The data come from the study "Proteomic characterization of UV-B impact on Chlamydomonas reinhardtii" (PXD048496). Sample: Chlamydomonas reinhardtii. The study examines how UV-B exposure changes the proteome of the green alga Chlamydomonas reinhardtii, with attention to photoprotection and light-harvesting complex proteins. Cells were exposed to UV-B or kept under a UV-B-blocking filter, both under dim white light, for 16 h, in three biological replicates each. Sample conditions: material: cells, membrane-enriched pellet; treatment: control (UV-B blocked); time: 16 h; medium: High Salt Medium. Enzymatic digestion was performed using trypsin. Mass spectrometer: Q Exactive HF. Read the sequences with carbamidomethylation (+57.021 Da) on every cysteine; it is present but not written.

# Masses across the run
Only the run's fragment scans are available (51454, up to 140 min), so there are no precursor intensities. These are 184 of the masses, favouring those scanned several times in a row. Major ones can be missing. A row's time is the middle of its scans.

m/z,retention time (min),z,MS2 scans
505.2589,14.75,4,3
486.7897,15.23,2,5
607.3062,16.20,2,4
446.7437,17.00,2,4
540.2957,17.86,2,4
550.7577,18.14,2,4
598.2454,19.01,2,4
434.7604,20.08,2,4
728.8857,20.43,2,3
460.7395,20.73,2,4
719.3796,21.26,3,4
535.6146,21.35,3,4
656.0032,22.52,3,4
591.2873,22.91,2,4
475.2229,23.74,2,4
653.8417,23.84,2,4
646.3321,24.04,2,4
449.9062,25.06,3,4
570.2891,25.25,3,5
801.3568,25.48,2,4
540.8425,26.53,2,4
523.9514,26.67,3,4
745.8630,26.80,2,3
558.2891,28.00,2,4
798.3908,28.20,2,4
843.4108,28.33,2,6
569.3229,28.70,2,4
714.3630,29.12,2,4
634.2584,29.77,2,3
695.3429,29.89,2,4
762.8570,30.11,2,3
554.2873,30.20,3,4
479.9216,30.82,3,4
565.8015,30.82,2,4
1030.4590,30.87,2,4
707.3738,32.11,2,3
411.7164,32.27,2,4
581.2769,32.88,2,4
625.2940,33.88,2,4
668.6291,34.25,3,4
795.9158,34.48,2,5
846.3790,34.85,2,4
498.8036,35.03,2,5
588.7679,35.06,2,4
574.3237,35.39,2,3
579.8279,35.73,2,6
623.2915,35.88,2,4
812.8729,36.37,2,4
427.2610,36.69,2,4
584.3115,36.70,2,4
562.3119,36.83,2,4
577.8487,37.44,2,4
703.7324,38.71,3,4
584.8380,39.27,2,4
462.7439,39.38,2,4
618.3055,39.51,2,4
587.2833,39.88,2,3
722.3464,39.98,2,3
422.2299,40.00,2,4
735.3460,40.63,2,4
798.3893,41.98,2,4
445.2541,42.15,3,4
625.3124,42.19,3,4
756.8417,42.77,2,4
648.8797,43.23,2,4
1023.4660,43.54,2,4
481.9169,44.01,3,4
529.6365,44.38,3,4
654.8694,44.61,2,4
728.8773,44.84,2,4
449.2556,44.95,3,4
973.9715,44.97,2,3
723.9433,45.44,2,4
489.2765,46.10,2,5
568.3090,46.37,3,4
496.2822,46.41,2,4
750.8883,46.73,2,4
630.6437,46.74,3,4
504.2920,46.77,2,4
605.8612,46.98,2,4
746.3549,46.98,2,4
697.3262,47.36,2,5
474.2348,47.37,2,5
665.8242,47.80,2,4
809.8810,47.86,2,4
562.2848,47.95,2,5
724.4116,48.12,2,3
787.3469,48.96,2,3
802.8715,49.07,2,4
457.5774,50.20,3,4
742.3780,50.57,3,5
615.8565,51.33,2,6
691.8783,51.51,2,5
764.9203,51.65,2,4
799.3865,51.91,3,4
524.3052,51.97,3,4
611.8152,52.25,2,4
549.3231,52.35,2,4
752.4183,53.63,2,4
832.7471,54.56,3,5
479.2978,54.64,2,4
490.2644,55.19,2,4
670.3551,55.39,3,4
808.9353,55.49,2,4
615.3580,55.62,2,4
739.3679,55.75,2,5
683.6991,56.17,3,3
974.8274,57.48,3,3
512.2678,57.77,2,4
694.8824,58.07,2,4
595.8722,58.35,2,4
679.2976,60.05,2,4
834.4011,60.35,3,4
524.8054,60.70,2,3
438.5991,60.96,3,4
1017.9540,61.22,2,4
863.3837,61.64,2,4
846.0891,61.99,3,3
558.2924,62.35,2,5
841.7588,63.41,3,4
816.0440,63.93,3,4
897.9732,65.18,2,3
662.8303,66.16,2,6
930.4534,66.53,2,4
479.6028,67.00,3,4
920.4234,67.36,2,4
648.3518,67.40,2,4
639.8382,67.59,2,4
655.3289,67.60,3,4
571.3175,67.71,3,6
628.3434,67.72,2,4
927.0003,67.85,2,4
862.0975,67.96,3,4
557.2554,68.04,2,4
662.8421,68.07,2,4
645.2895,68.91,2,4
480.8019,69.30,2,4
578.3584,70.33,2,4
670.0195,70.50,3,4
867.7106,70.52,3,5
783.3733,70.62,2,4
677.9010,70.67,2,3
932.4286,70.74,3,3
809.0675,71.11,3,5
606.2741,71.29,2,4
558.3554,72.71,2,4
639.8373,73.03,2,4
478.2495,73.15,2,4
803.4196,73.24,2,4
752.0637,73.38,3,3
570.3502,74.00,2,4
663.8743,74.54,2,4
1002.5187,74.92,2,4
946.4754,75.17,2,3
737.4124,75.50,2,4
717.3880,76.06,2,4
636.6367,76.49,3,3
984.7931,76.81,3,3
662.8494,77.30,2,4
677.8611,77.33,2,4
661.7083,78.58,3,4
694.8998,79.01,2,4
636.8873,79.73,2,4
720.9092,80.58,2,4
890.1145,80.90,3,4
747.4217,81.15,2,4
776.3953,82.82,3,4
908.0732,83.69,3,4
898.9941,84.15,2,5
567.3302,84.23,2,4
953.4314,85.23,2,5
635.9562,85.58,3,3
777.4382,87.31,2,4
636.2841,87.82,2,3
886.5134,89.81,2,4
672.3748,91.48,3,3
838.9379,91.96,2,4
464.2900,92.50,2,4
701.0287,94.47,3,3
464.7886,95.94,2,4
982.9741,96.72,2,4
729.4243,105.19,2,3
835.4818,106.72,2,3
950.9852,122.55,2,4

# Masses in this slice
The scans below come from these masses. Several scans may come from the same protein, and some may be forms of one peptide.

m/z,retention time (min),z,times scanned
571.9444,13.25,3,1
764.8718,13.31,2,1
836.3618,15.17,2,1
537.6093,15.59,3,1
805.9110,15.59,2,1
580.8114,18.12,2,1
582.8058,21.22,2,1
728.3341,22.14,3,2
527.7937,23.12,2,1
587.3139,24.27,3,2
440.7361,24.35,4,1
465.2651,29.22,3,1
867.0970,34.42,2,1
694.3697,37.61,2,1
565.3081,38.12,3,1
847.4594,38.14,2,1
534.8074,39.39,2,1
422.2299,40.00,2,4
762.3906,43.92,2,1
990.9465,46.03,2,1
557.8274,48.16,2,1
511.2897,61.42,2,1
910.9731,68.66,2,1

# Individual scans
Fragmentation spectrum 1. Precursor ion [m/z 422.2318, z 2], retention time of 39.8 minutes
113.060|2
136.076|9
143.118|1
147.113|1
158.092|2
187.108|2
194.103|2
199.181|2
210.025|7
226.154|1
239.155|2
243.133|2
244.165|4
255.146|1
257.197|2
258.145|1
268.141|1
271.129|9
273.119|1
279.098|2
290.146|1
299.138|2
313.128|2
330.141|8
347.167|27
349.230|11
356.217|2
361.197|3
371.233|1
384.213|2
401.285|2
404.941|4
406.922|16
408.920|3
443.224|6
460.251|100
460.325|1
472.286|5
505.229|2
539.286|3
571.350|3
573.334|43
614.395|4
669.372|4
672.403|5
Top hit: (ac)-EVQGALGK, 0.90
Peak annotations: 147.113 y(1) | 187.108 y(2)-NH3 | 243.133 a(2) | 271.129 b(2) | 371.233 y(4)-NH3 | 573.334 y(6) | 672.403 y(7)

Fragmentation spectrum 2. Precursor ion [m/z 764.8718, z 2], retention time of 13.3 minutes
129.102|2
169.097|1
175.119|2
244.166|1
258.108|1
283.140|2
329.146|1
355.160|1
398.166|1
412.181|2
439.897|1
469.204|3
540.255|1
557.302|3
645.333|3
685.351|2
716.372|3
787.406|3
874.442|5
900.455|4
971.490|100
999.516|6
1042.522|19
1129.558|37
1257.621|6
Top hit: AAEGASAPSAAAAAAADR, 0.99
Peak annotations: 169.097 internal-AP | 175.119 y(1) | 258.108 internal-AEG | 329.146 b(4) | 469.204 b(6)-H2O | 645.333 y(7) | 716.372 y(8) | 787.406 y(9) | 874.442 y(10) | 971.490 y(11) | 1042.522 y(12) | 1129.558 y(13) | 1257.621 y(15)

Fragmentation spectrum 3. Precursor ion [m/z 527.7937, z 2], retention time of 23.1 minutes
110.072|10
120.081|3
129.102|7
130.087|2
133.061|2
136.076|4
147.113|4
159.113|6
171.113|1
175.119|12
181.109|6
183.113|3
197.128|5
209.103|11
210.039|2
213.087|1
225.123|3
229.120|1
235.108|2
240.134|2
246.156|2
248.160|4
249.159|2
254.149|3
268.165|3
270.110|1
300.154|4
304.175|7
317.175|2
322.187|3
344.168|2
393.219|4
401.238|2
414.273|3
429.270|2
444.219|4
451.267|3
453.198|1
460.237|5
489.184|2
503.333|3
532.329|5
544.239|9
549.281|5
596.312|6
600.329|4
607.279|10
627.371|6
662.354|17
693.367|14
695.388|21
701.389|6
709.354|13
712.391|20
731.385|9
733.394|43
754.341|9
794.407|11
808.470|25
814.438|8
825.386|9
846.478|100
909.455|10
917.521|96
Top hit: HALAITSWR, 0.99
Peak annotations: 110.072 imm H | 175.119 y(1) | 181.109 a(2) | 209.103 b(2) | 304.175 b(3)-H2O | 322.187 b(3) | 344.168 y(2)-NH3 | 393.219 b(4) | 549.281 y(4) | 662.354 y(5) | 733.394 y(6) | 846.478 y(7) | 917.521 y(8)

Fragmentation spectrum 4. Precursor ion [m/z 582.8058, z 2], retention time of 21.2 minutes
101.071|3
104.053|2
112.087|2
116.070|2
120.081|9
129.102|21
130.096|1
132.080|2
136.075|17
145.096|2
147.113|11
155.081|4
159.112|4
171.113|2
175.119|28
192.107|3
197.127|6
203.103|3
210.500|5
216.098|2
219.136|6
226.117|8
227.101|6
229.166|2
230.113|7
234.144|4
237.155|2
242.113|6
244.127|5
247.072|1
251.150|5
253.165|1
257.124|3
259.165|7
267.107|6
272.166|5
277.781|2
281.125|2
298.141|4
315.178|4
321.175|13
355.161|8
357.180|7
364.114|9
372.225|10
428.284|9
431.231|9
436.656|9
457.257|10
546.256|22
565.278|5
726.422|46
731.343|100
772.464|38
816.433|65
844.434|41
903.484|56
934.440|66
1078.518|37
Top hit: (fo)-VRDFQGISSK, 0.60
Peak annotations: 101.071 imm Q | 112.087 imm R-NH3 | 120.081 imm F | 129.102 y(1)-H2O | 147.113 y(1) | 234.144 y(2) | 321.175 y(3) | 546.256 b(4) | 731.343 b(6) | 816.433 a(7) | 844.434 b(7)

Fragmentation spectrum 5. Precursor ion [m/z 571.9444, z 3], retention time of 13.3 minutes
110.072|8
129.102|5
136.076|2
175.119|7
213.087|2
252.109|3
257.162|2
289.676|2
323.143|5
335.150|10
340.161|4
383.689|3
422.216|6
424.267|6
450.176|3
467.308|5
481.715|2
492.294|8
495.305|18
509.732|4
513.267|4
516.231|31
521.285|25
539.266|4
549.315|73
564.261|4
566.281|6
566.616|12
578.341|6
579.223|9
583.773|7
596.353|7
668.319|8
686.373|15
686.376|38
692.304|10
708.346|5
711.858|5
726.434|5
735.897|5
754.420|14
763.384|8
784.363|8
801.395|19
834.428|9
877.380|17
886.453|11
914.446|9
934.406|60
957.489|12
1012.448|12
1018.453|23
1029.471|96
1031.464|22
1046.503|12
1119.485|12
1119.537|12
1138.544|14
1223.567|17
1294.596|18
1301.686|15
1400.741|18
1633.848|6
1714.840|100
Top hit: NHAVVM(ox)PDADVDSTVK, 0.99
Peak annotations: 110.072 imm H | 129.102 y(1)-H2O | 252.109 b(2) | 323.143 b(3) | 422.216 b(4) | 521.285 b(5) | 668.319 b(6) | 763.384 y(7) | 784.363 b(15)²⁺ | 834.428 y(8) | 934.406 b(9)-NH3 | 1029.471 y(10)-NH3 | 1046.503 y(10)

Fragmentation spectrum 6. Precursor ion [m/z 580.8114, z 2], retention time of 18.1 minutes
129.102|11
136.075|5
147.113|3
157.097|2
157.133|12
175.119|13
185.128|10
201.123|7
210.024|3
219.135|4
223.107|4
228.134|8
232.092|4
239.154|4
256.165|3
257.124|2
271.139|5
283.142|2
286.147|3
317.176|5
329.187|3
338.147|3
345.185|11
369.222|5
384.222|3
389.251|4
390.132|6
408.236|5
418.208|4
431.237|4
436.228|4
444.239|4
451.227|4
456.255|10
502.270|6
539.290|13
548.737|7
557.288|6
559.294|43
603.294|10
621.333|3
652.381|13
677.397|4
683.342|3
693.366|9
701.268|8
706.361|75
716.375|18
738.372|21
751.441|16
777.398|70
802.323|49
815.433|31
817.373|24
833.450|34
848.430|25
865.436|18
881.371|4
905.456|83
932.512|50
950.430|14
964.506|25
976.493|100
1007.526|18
Top hit: ALAGAAFGAAGQR, 0.99
Peak annotations: 157.133 a(2) | 175.119 y(1) | 185.128 b(2) | 256.165 b(3) | 257.124 internal-AGQ | 271.139 internal-AGAA | 286.147 y(2)-NH3 | 384.222 b(5) | 431.237 y(4) | 502.270 y(5) | 559.294 y(6) | 706.361 y(7) | 777.398 y(8) | 848.430 y(9) | 905.456 y(10) | 976.493 y(11)

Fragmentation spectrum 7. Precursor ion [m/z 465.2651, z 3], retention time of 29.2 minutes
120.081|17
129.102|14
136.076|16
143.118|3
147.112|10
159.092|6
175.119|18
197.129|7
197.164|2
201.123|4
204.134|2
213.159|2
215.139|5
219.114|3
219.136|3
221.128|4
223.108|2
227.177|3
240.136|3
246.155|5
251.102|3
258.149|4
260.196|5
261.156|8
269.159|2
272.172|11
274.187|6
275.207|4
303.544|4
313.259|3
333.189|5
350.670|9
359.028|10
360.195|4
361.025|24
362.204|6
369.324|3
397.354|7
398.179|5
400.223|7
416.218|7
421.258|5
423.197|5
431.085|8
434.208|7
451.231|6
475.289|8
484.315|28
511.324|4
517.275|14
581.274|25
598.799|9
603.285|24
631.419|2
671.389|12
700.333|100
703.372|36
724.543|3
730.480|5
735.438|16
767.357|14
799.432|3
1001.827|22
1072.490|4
Top hit: KIEIPLPNENAR, 0.99
Peak annotations: 175.119 y(1) | 246.155 y(2) | 350.670 y(6)²⁺ | 360.195 y(3) | 484.315 b(4) | 603.285 y(5) | 700.333 y(6)

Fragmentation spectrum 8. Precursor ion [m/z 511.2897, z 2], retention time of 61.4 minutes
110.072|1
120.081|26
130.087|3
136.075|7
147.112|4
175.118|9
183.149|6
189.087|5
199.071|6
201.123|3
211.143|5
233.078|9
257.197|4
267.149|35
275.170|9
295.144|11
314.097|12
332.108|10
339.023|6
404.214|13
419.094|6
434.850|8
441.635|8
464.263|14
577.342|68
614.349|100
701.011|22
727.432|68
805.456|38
Top hit: FFLPLEGAK, 0.99
Peak annotations: 120.081 imm F | 130.087 y(1)-NH3 | 147.112 y(1) | 183.149 internal-LP-CO | 201.123 y(2)-NH3 | 211.143 internal-LP | 267.149 a(2) | 275.170 y(3) | 295.144 b(2) | 404.214 y(4) | 614.349 y(6) | 727.432 y(7)
Probable second peptide in the scan: DTDILAAFR, 2+, precursor 511.27. Ions: 175.118 y(1) | 332.108 b(3) | 464.263 y(4) | 577.342 y(5) | 805.456 y(7)

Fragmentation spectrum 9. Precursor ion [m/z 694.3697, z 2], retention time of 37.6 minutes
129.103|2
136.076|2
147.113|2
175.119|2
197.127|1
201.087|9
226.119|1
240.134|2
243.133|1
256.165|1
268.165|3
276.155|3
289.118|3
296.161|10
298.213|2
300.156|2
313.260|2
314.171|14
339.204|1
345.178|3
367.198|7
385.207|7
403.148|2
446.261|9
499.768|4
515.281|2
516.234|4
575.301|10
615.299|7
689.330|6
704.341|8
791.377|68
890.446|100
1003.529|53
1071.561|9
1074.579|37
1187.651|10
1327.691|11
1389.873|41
Top hit: EALAIVSEEGLEK, 0.99
Peak annotations: 129.103 y(1)-H2O | 147.113 y(1) | 201.087 b(2) | 243.133 internal-LE | 256.165 internal-ALA | 276.155 y(2) | 296.161 b(3)-H2O | 298.213 internal-LAI | 300.156 internal-EGL | 314.171 b(3) | 367.198 b(4)-H2O | 385.207 b(4) | 403.148 internal-SEEG | 446.261 y(4) | 575.301 y(5) | 704.341 y(6) | 791.377 y(7) | 890.446 y(8) | 1003.529 y(9) | 1187.651 y(11)

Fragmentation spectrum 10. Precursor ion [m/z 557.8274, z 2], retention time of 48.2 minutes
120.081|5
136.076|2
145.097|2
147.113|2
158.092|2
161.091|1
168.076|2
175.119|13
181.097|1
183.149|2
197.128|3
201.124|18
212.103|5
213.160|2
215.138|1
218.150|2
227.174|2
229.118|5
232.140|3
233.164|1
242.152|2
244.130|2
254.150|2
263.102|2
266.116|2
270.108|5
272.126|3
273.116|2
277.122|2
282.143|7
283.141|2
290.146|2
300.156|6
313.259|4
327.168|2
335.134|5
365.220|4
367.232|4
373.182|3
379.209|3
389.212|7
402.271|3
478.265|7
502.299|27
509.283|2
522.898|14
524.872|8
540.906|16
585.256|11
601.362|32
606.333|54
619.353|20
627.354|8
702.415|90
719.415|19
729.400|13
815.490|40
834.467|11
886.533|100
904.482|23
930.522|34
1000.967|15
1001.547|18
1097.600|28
Top hit: EVALTVLVDR, 0.99
Peak annotations: 158.092 y(1)-NH3 | 175.119 y(1) | 197.128 internal-LT-H2O | 201.124 a(2) | 213.160 internal-VL | 215.138 internal-LT | 229.118 b(2) | 273.116 y(2)-NH3 | 282.143 b(3)-H2O | 290.146 y(2) | 300.156 b(3) | 389.212 y(3) | 502.299 y(4) | 601.362 y(5) | 702.415 y(6) | 815.490 y(7) | 886.533 y(8)

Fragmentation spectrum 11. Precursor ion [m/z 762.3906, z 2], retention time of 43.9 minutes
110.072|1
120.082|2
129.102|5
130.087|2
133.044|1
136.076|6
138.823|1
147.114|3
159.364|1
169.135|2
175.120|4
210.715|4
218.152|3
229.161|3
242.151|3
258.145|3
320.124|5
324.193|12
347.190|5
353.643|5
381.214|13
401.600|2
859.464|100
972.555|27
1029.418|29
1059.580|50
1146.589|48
Top hit: VDYSSIGGLSEQIR, 0.90
Peak annotations: 136.076 imm Y | 175.120 y(1) | 242.151 internal-QI | 258.145 internal-SIG | 859.464 y(8) | 972.555 y(9) | 1059.580 y(10) | 1146.589 y(11)

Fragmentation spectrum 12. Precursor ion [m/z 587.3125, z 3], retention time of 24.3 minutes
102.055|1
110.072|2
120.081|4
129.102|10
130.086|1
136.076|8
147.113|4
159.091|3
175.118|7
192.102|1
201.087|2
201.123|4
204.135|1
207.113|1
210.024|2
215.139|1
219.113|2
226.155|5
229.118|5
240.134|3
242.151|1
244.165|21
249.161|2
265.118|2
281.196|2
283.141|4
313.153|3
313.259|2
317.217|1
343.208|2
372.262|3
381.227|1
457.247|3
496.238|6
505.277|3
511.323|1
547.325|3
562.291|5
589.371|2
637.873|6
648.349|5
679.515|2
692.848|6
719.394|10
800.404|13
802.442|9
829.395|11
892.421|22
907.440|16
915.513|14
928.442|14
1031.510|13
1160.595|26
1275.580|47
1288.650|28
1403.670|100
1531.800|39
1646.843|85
Top hit: IDEEGRVIEFAEKPK, 0.90
Peak annotations: 102.055 imm E | 120.081 imm F | 129.102 y(1)-H2O | 130.086 y(1)-NH3 | 147.113 y(1) | 201.123 a(2) | 226.155 y(2)-H2O | 229.118 b(2) | 242.151 y(4)-H2O²⁺ | 244.165 y(2) | 372.262 y(3) | 719.394 y(6) | 1531.800 y(13) | 1646.843 y(14)

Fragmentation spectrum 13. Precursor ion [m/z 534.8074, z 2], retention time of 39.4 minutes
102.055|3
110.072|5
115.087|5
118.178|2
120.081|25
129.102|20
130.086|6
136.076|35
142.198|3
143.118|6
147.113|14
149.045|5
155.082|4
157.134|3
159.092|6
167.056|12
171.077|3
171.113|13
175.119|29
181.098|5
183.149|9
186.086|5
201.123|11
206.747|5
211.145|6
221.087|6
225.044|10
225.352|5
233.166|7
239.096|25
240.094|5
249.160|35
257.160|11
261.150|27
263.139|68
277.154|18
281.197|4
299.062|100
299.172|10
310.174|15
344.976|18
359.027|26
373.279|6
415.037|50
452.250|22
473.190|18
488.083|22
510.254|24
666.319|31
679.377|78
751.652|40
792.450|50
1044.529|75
Top hit: LYILNAAYK, 0.99
Peak annotations: 129.102 y(1)-H2O | 130.086 y(1)-NH3 | 136.076 imm Y | 147.113 y(1) | 249.160 a(2) | 277.154 b(2) | 299.172 internal-LNA | 310.174 y(2) | 452.250 y(4) | 679.377 y(6)

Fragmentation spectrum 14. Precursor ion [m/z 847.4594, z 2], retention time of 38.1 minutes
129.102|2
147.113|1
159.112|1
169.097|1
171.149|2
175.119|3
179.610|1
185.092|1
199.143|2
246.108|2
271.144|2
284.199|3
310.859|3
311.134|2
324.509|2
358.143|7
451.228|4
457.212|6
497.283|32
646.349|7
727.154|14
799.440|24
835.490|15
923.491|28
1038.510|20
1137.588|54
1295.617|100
Top hit: VVSSAIVDKYIGESAR, 0.90
Peak annotations: 171.149 a(2) | 175.119 y(1) | 199.143 b(2) | 246.108 internal-SSA | 923.491 y(8) | 1038.510 y(9) | 1137.588 y(10)

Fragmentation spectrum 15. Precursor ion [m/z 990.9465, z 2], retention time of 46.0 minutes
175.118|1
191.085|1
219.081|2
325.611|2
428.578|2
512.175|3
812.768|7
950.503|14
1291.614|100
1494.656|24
Top hit: M(ox)AADGVEPDEFTEEVVAR, 0.60
Peak annotations: 175.118 y(1) | 191.085 a(2) | 219.081 b(2) | 950.503 y(8) | 1291.614 y(11)

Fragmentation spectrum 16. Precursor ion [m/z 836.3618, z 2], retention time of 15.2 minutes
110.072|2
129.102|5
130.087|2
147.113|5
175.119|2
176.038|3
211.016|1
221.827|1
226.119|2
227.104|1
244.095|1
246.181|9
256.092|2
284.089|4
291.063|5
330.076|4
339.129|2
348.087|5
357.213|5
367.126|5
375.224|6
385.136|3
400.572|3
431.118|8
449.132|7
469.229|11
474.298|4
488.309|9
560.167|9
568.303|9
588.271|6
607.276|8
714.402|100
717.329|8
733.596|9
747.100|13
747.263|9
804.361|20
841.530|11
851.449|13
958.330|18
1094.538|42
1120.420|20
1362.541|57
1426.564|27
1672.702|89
Top hit: TRTDNNCGWGAEYK, 0.60
Peak annotations: 129.102 y(1)-H2O | 130.087 y(1)-NH3 | 147.113 y(1) | 588.271 b(5) | 1362.541 b(12)

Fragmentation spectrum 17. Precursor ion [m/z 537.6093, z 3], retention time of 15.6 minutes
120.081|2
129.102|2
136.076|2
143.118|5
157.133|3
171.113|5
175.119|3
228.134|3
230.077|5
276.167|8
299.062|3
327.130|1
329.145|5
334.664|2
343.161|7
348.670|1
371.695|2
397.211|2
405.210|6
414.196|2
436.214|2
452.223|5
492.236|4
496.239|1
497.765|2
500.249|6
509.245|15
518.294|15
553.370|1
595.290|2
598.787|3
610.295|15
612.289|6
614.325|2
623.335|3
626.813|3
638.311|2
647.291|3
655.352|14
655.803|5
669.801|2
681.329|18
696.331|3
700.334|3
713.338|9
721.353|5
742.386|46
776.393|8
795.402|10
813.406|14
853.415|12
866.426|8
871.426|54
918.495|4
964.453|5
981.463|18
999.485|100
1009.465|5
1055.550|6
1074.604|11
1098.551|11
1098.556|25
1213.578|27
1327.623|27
Top hit: VALNDVQESHLETR, 0.99
Peak annotations: 143.118 a(2) | 171.113 b(2) | 175.119 y(1) | 228.134 internal-LN | 230.077 internal-ND | 276.167 y(2) | 329.145 internal-NDV | 343.161 internal-LND | 371.695 y(6)²⁺ | 405.210 y(3) | 414.196 internal-ALND | 436.214 y(7)²⁺ | 496.239 b(5)-NH3 | 500.249 y(8)²⁺ | 518.294 y(4) | 595.290 b(11)-NH3²⁺ | 598.787 y(10)-NH3²⁺ | 655.352 y(5) | 655.803 y(11)-NH3²⁺ | 742.386 y(6) | 853.415 y(7)-H2O | 871.426 y(7) | 981.463 y(8)-H2O | 999.485 y(8) | 1098.556 y(9) | 1213.578 y(10) | 1327.623 y(11)

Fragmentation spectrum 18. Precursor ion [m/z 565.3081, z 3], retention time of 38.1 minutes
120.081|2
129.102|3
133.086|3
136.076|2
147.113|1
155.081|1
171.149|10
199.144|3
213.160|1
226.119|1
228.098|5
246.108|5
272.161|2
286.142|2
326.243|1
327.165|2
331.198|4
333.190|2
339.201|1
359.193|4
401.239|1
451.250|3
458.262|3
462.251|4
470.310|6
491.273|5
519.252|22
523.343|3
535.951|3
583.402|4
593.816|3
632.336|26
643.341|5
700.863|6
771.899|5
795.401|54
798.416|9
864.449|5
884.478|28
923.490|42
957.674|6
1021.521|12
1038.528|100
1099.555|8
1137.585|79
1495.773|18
The same neutral mass as scan 14, at another charge and at about the same time. Recurring here: that scan's b(2), y(8), y(9) and y(10).
Top hit: VVSSAIVDKYIGESAR, 0.99
Peak annotations: 136.076 imm Y | 171.149 a(2) | 199.144 b(2) | 213.160 internal-IV | 228.098 internal-SSA-H2O | 246.108 internal-SSA | 272.161 internal-SAI | 333.190 y(3) | 359.193 internal-SSAI | 462.251 y(8)²⁺ | 519.252 y(5) | 632.336 y(6) | 795.401 y(7) | 923.490 y(8) | 1038.528 y(9) | 1137.585 y(10) | 1495.773 y(14)

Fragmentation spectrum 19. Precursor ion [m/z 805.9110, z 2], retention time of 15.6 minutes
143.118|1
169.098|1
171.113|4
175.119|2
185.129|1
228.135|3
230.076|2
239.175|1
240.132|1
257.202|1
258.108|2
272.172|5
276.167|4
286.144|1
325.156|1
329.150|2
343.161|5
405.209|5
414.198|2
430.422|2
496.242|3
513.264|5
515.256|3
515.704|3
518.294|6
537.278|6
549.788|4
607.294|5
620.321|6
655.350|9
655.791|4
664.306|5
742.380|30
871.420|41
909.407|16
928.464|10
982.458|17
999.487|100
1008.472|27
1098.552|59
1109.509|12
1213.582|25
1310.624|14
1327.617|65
Same neutral mass as scan 17, at another charge and at about the same time. The peaks in common include scan 17's y(4), y(5), y(6), y(7), y(8), y(9), y(10) and y(11).
Top hit: VALNDVQESHLETR, 0.99
Peak annotations: 143.118 a(2) | 171.113 b(2) | 175.119 y(1) | 185.129 internal-AL | 228.135 internal-LN | 230.076 internal-ND | 258.108 internal-QE | 276.167 y(2) | 343.161 internal-LND | 405.209 y(3) | 414.198 internal-ALND | 496.242 b(5)-NH3 | 513.264 b(5) | 518.294 y(4) | 607.294 y(10)²⁺ | 655.350 y(5) | 742.380 y(6) | 871.420 y(7) | 982.458 y(8)-NH3 | 999.487 y(8) | 1098.552 y(9) | 1213.582 y(10) | 1327.617 y(11)

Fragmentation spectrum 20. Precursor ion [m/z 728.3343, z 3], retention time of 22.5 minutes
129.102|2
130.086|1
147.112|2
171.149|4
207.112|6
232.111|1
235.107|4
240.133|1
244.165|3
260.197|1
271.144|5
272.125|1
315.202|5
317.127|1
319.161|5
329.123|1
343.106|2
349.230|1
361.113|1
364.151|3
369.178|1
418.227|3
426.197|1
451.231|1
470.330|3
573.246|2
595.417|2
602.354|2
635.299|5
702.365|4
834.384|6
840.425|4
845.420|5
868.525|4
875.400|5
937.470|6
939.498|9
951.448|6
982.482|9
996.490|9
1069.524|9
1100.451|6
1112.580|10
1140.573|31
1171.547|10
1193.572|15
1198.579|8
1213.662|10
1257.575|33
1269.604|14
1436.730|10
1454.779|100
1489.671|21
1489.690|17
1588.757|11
Top hit: YAEACVGYAESHDQALVGDK, 0.90
Peak annotations: 129.102 y(1)-H2O | 130.086 y(1)-NH3 | 147.112 y(1) | 207.112 a(2) | 235.107 b(2) | 272.125 internal-AEA | 317.127 internal-CVG | 319.161 y(3) | 364.151 b(3) | 418.227 y(4) | 602.354 y(6) | 635.299 y(12)²⁺ | 982.482 y(9) | 1069.524 y(10) | 1198.579 y(11) | 1269.604 y(12) | 1489.690 y(14) | 1588.757 y(15)

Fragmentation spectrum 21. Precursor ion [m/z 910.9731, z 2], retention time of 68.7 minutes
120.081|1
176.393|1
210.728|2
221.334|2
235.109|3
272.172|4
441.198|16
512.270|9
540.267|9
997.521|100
Top hit: (pyro)-QTLDVANVPVDSVVEPR, 0.90
Peak annotations: 272.172 y(2) | 441.198 b(4) | 512.270 a(5) | 540.267 b(5) | 997.521 y(9)

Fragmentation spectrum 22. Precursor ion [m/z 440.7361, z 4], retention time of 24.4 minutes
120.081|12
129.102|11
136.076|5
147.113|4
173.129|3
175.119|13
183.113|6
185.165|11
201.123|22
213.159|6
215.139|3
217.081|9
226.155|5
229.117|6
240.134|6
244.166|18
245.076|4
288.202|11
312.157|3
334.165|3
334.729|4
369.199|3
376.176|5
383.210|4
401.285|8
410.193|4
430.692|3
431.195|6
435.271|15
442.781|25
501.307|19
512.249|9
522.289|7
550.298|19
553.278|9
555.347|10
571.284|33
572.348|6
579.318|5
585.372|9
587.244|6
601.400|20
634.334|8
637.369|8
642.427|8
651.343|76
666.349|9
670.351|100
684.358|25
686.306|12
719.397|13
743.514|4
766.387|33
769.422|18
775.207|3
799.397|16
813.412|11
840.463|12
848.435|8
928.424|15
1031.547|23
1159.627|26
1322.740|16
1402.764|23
The same neutral mass as scan 12, in a different charge state and at about the same time. Shared peaks include that scan's b(2), y(1), y(2) and y(6).
Top hit: IDEEGRVIEFAEKPK, 0.99
Peak annotations: 120.081 imm F | 129.102 y(1)-H2O | 147.113 y(1) | 201.123 a(2) | 226.155 y(2)-H2O | 229.117 b(2) | 244.166 y(2) | 501.307 y(4) | 522.289 y(9)-NH3²⁺ | 572.348 y(5) | 637.369 y(11)²⁺ | 719.397 y(6) | 799.397 b(7) | 848.435 y(7) | 1402.764 y(12)

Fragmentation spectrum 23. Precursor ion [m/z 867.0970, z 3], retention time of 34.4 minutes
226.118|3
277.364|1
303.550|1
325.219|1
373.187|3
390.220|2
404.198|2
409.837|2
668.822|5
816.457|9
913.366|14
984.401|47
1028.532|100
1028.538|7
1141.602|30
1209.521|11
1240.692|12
Top hit: none found

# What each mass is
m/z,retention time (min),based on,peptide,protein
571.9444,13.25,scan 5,NHAVVM(ox)PDADVDSTVK,methylmalonate-semialdehyde dehydrogenase (CoA acylating) (A8J3L9)
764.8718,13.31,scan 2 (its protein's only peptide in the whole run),AAEGASAPSAAAAAAADR,RING-type domain-containing protein (A0A2K3DBC3) (rests on one peptide)
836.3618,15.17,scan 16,TRTDNNCGWGAEYK (uncertain),"Uncharacterized protein (A0A2K3DQ70), if the peptide is right"
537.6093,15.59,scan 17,VALNDVQESHLETR,PsbP C-terminal domain-containing protein (A8IHH9)
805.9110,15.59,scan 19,VALNDVQESHLETR,PsbP C-terminal domain-containing protein (A8IHH9)
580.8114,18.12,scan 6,ALAGAAFGAAGQR,methylmalonate-semialdehyde dehydrogenase (CoA acylating) (A8J3L9)
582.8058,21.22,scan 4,(fo)-VRDFQGISSK (uncertain),"rpl5, if the peptide is right"
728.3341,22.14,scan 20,YAEACVGYAESHDQALVGDK,"1,4-alpha-glucan branching enzyme (A0A2K3DAR1)"
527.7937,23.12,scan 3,HALAITSWR,PsbP C-terminal domain-containing protein (A8IHH9)
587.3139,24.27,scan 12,IDEEGRVIEFAEKPK,STA6
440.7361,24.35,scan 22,IDEEGRVIEFAEKPK,STA6
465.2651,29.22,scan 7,KIEIPLPNENAR,AAA+ ATPase domain-containing protein (A8IR41)
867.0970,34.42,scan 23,not assigned,-
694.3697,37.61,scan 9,EALAIVSEEGLEK,alanine--glyoxylate transaminase (A8JFJ2)
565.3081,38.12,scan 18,VVSSAIVDKYIGESAR,AAA+ ATPase domain-containing protein (A8IR41)
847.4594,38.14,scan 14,VVSSAIVDKYIGESAR,AAA+ ATPase domain-containing protein (A8IR41)
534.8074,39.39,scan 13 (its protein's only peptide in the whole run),LYILNAAYK,PsbP C-terminal domain-containing protein (A0A2K3CV74) (rests on one peptide)
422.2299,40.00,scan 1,(ac)-EVQGALGK,Uncharacterized protein (A0A2K3DQ70)
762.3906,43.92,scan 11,VDYSSIGGLSEQIR,AAA+ ATPase domain-containing protein (A8IR41)
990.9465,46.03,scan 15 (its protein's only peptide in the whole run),M(ox)AADGVEPDEFTEEVVAR (uncertain),"PROP1-like PPR domain-containing protein (A8HN88), if the peptide is right (rests on one peptide)"
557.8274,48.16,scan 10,EVALTVLVDR,PsbP C-terminal domain-containing protein (A8IHH9)
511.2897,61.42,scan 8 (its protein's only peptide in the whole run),FFLPLEGAK,Nucleosome assembly protein (A0A2K3E1Q3) (rests on one peptide)
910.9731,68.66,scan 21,(pyro)-QTLDVANVPVDSVVEPR,"1,4-alpha-glucan branching enzyme (A0A2K3DAR1)"

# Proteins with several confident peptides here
- Scans 3, 10, 17 and 19: 3 peptides of PsbP C-terminal domain-containing protein (CHLRE_07g328200v5, A8IHH9). These scans cover residues 180-189, 200-213 and 241-249 of its 304 residues.
- Scans 5 and 6: 2 peptides of methylmalonate-semialdehyde dehydrogenase (CoA acylating) (CHLRE_16g675650v5, A8J3L9). These scans cover residues 284-312 of its 553 residues.
- Scans 7, 11, 14 and 18: 3 peptides of AAA+ ATPase domain-containing protein (CHLRE_17g710150v5, A8IR41). These scans cover residues 133-146, 201-216 and 301-312 of its 399 residues.
- Scans 20 and 21: 2 peptides of 1,4-alpha-glucan branching enzyme (CHLRE_10g444700v5, A0A2K3DAR1). These scans cover residues 52-68 and 595-614 of its 868 residues.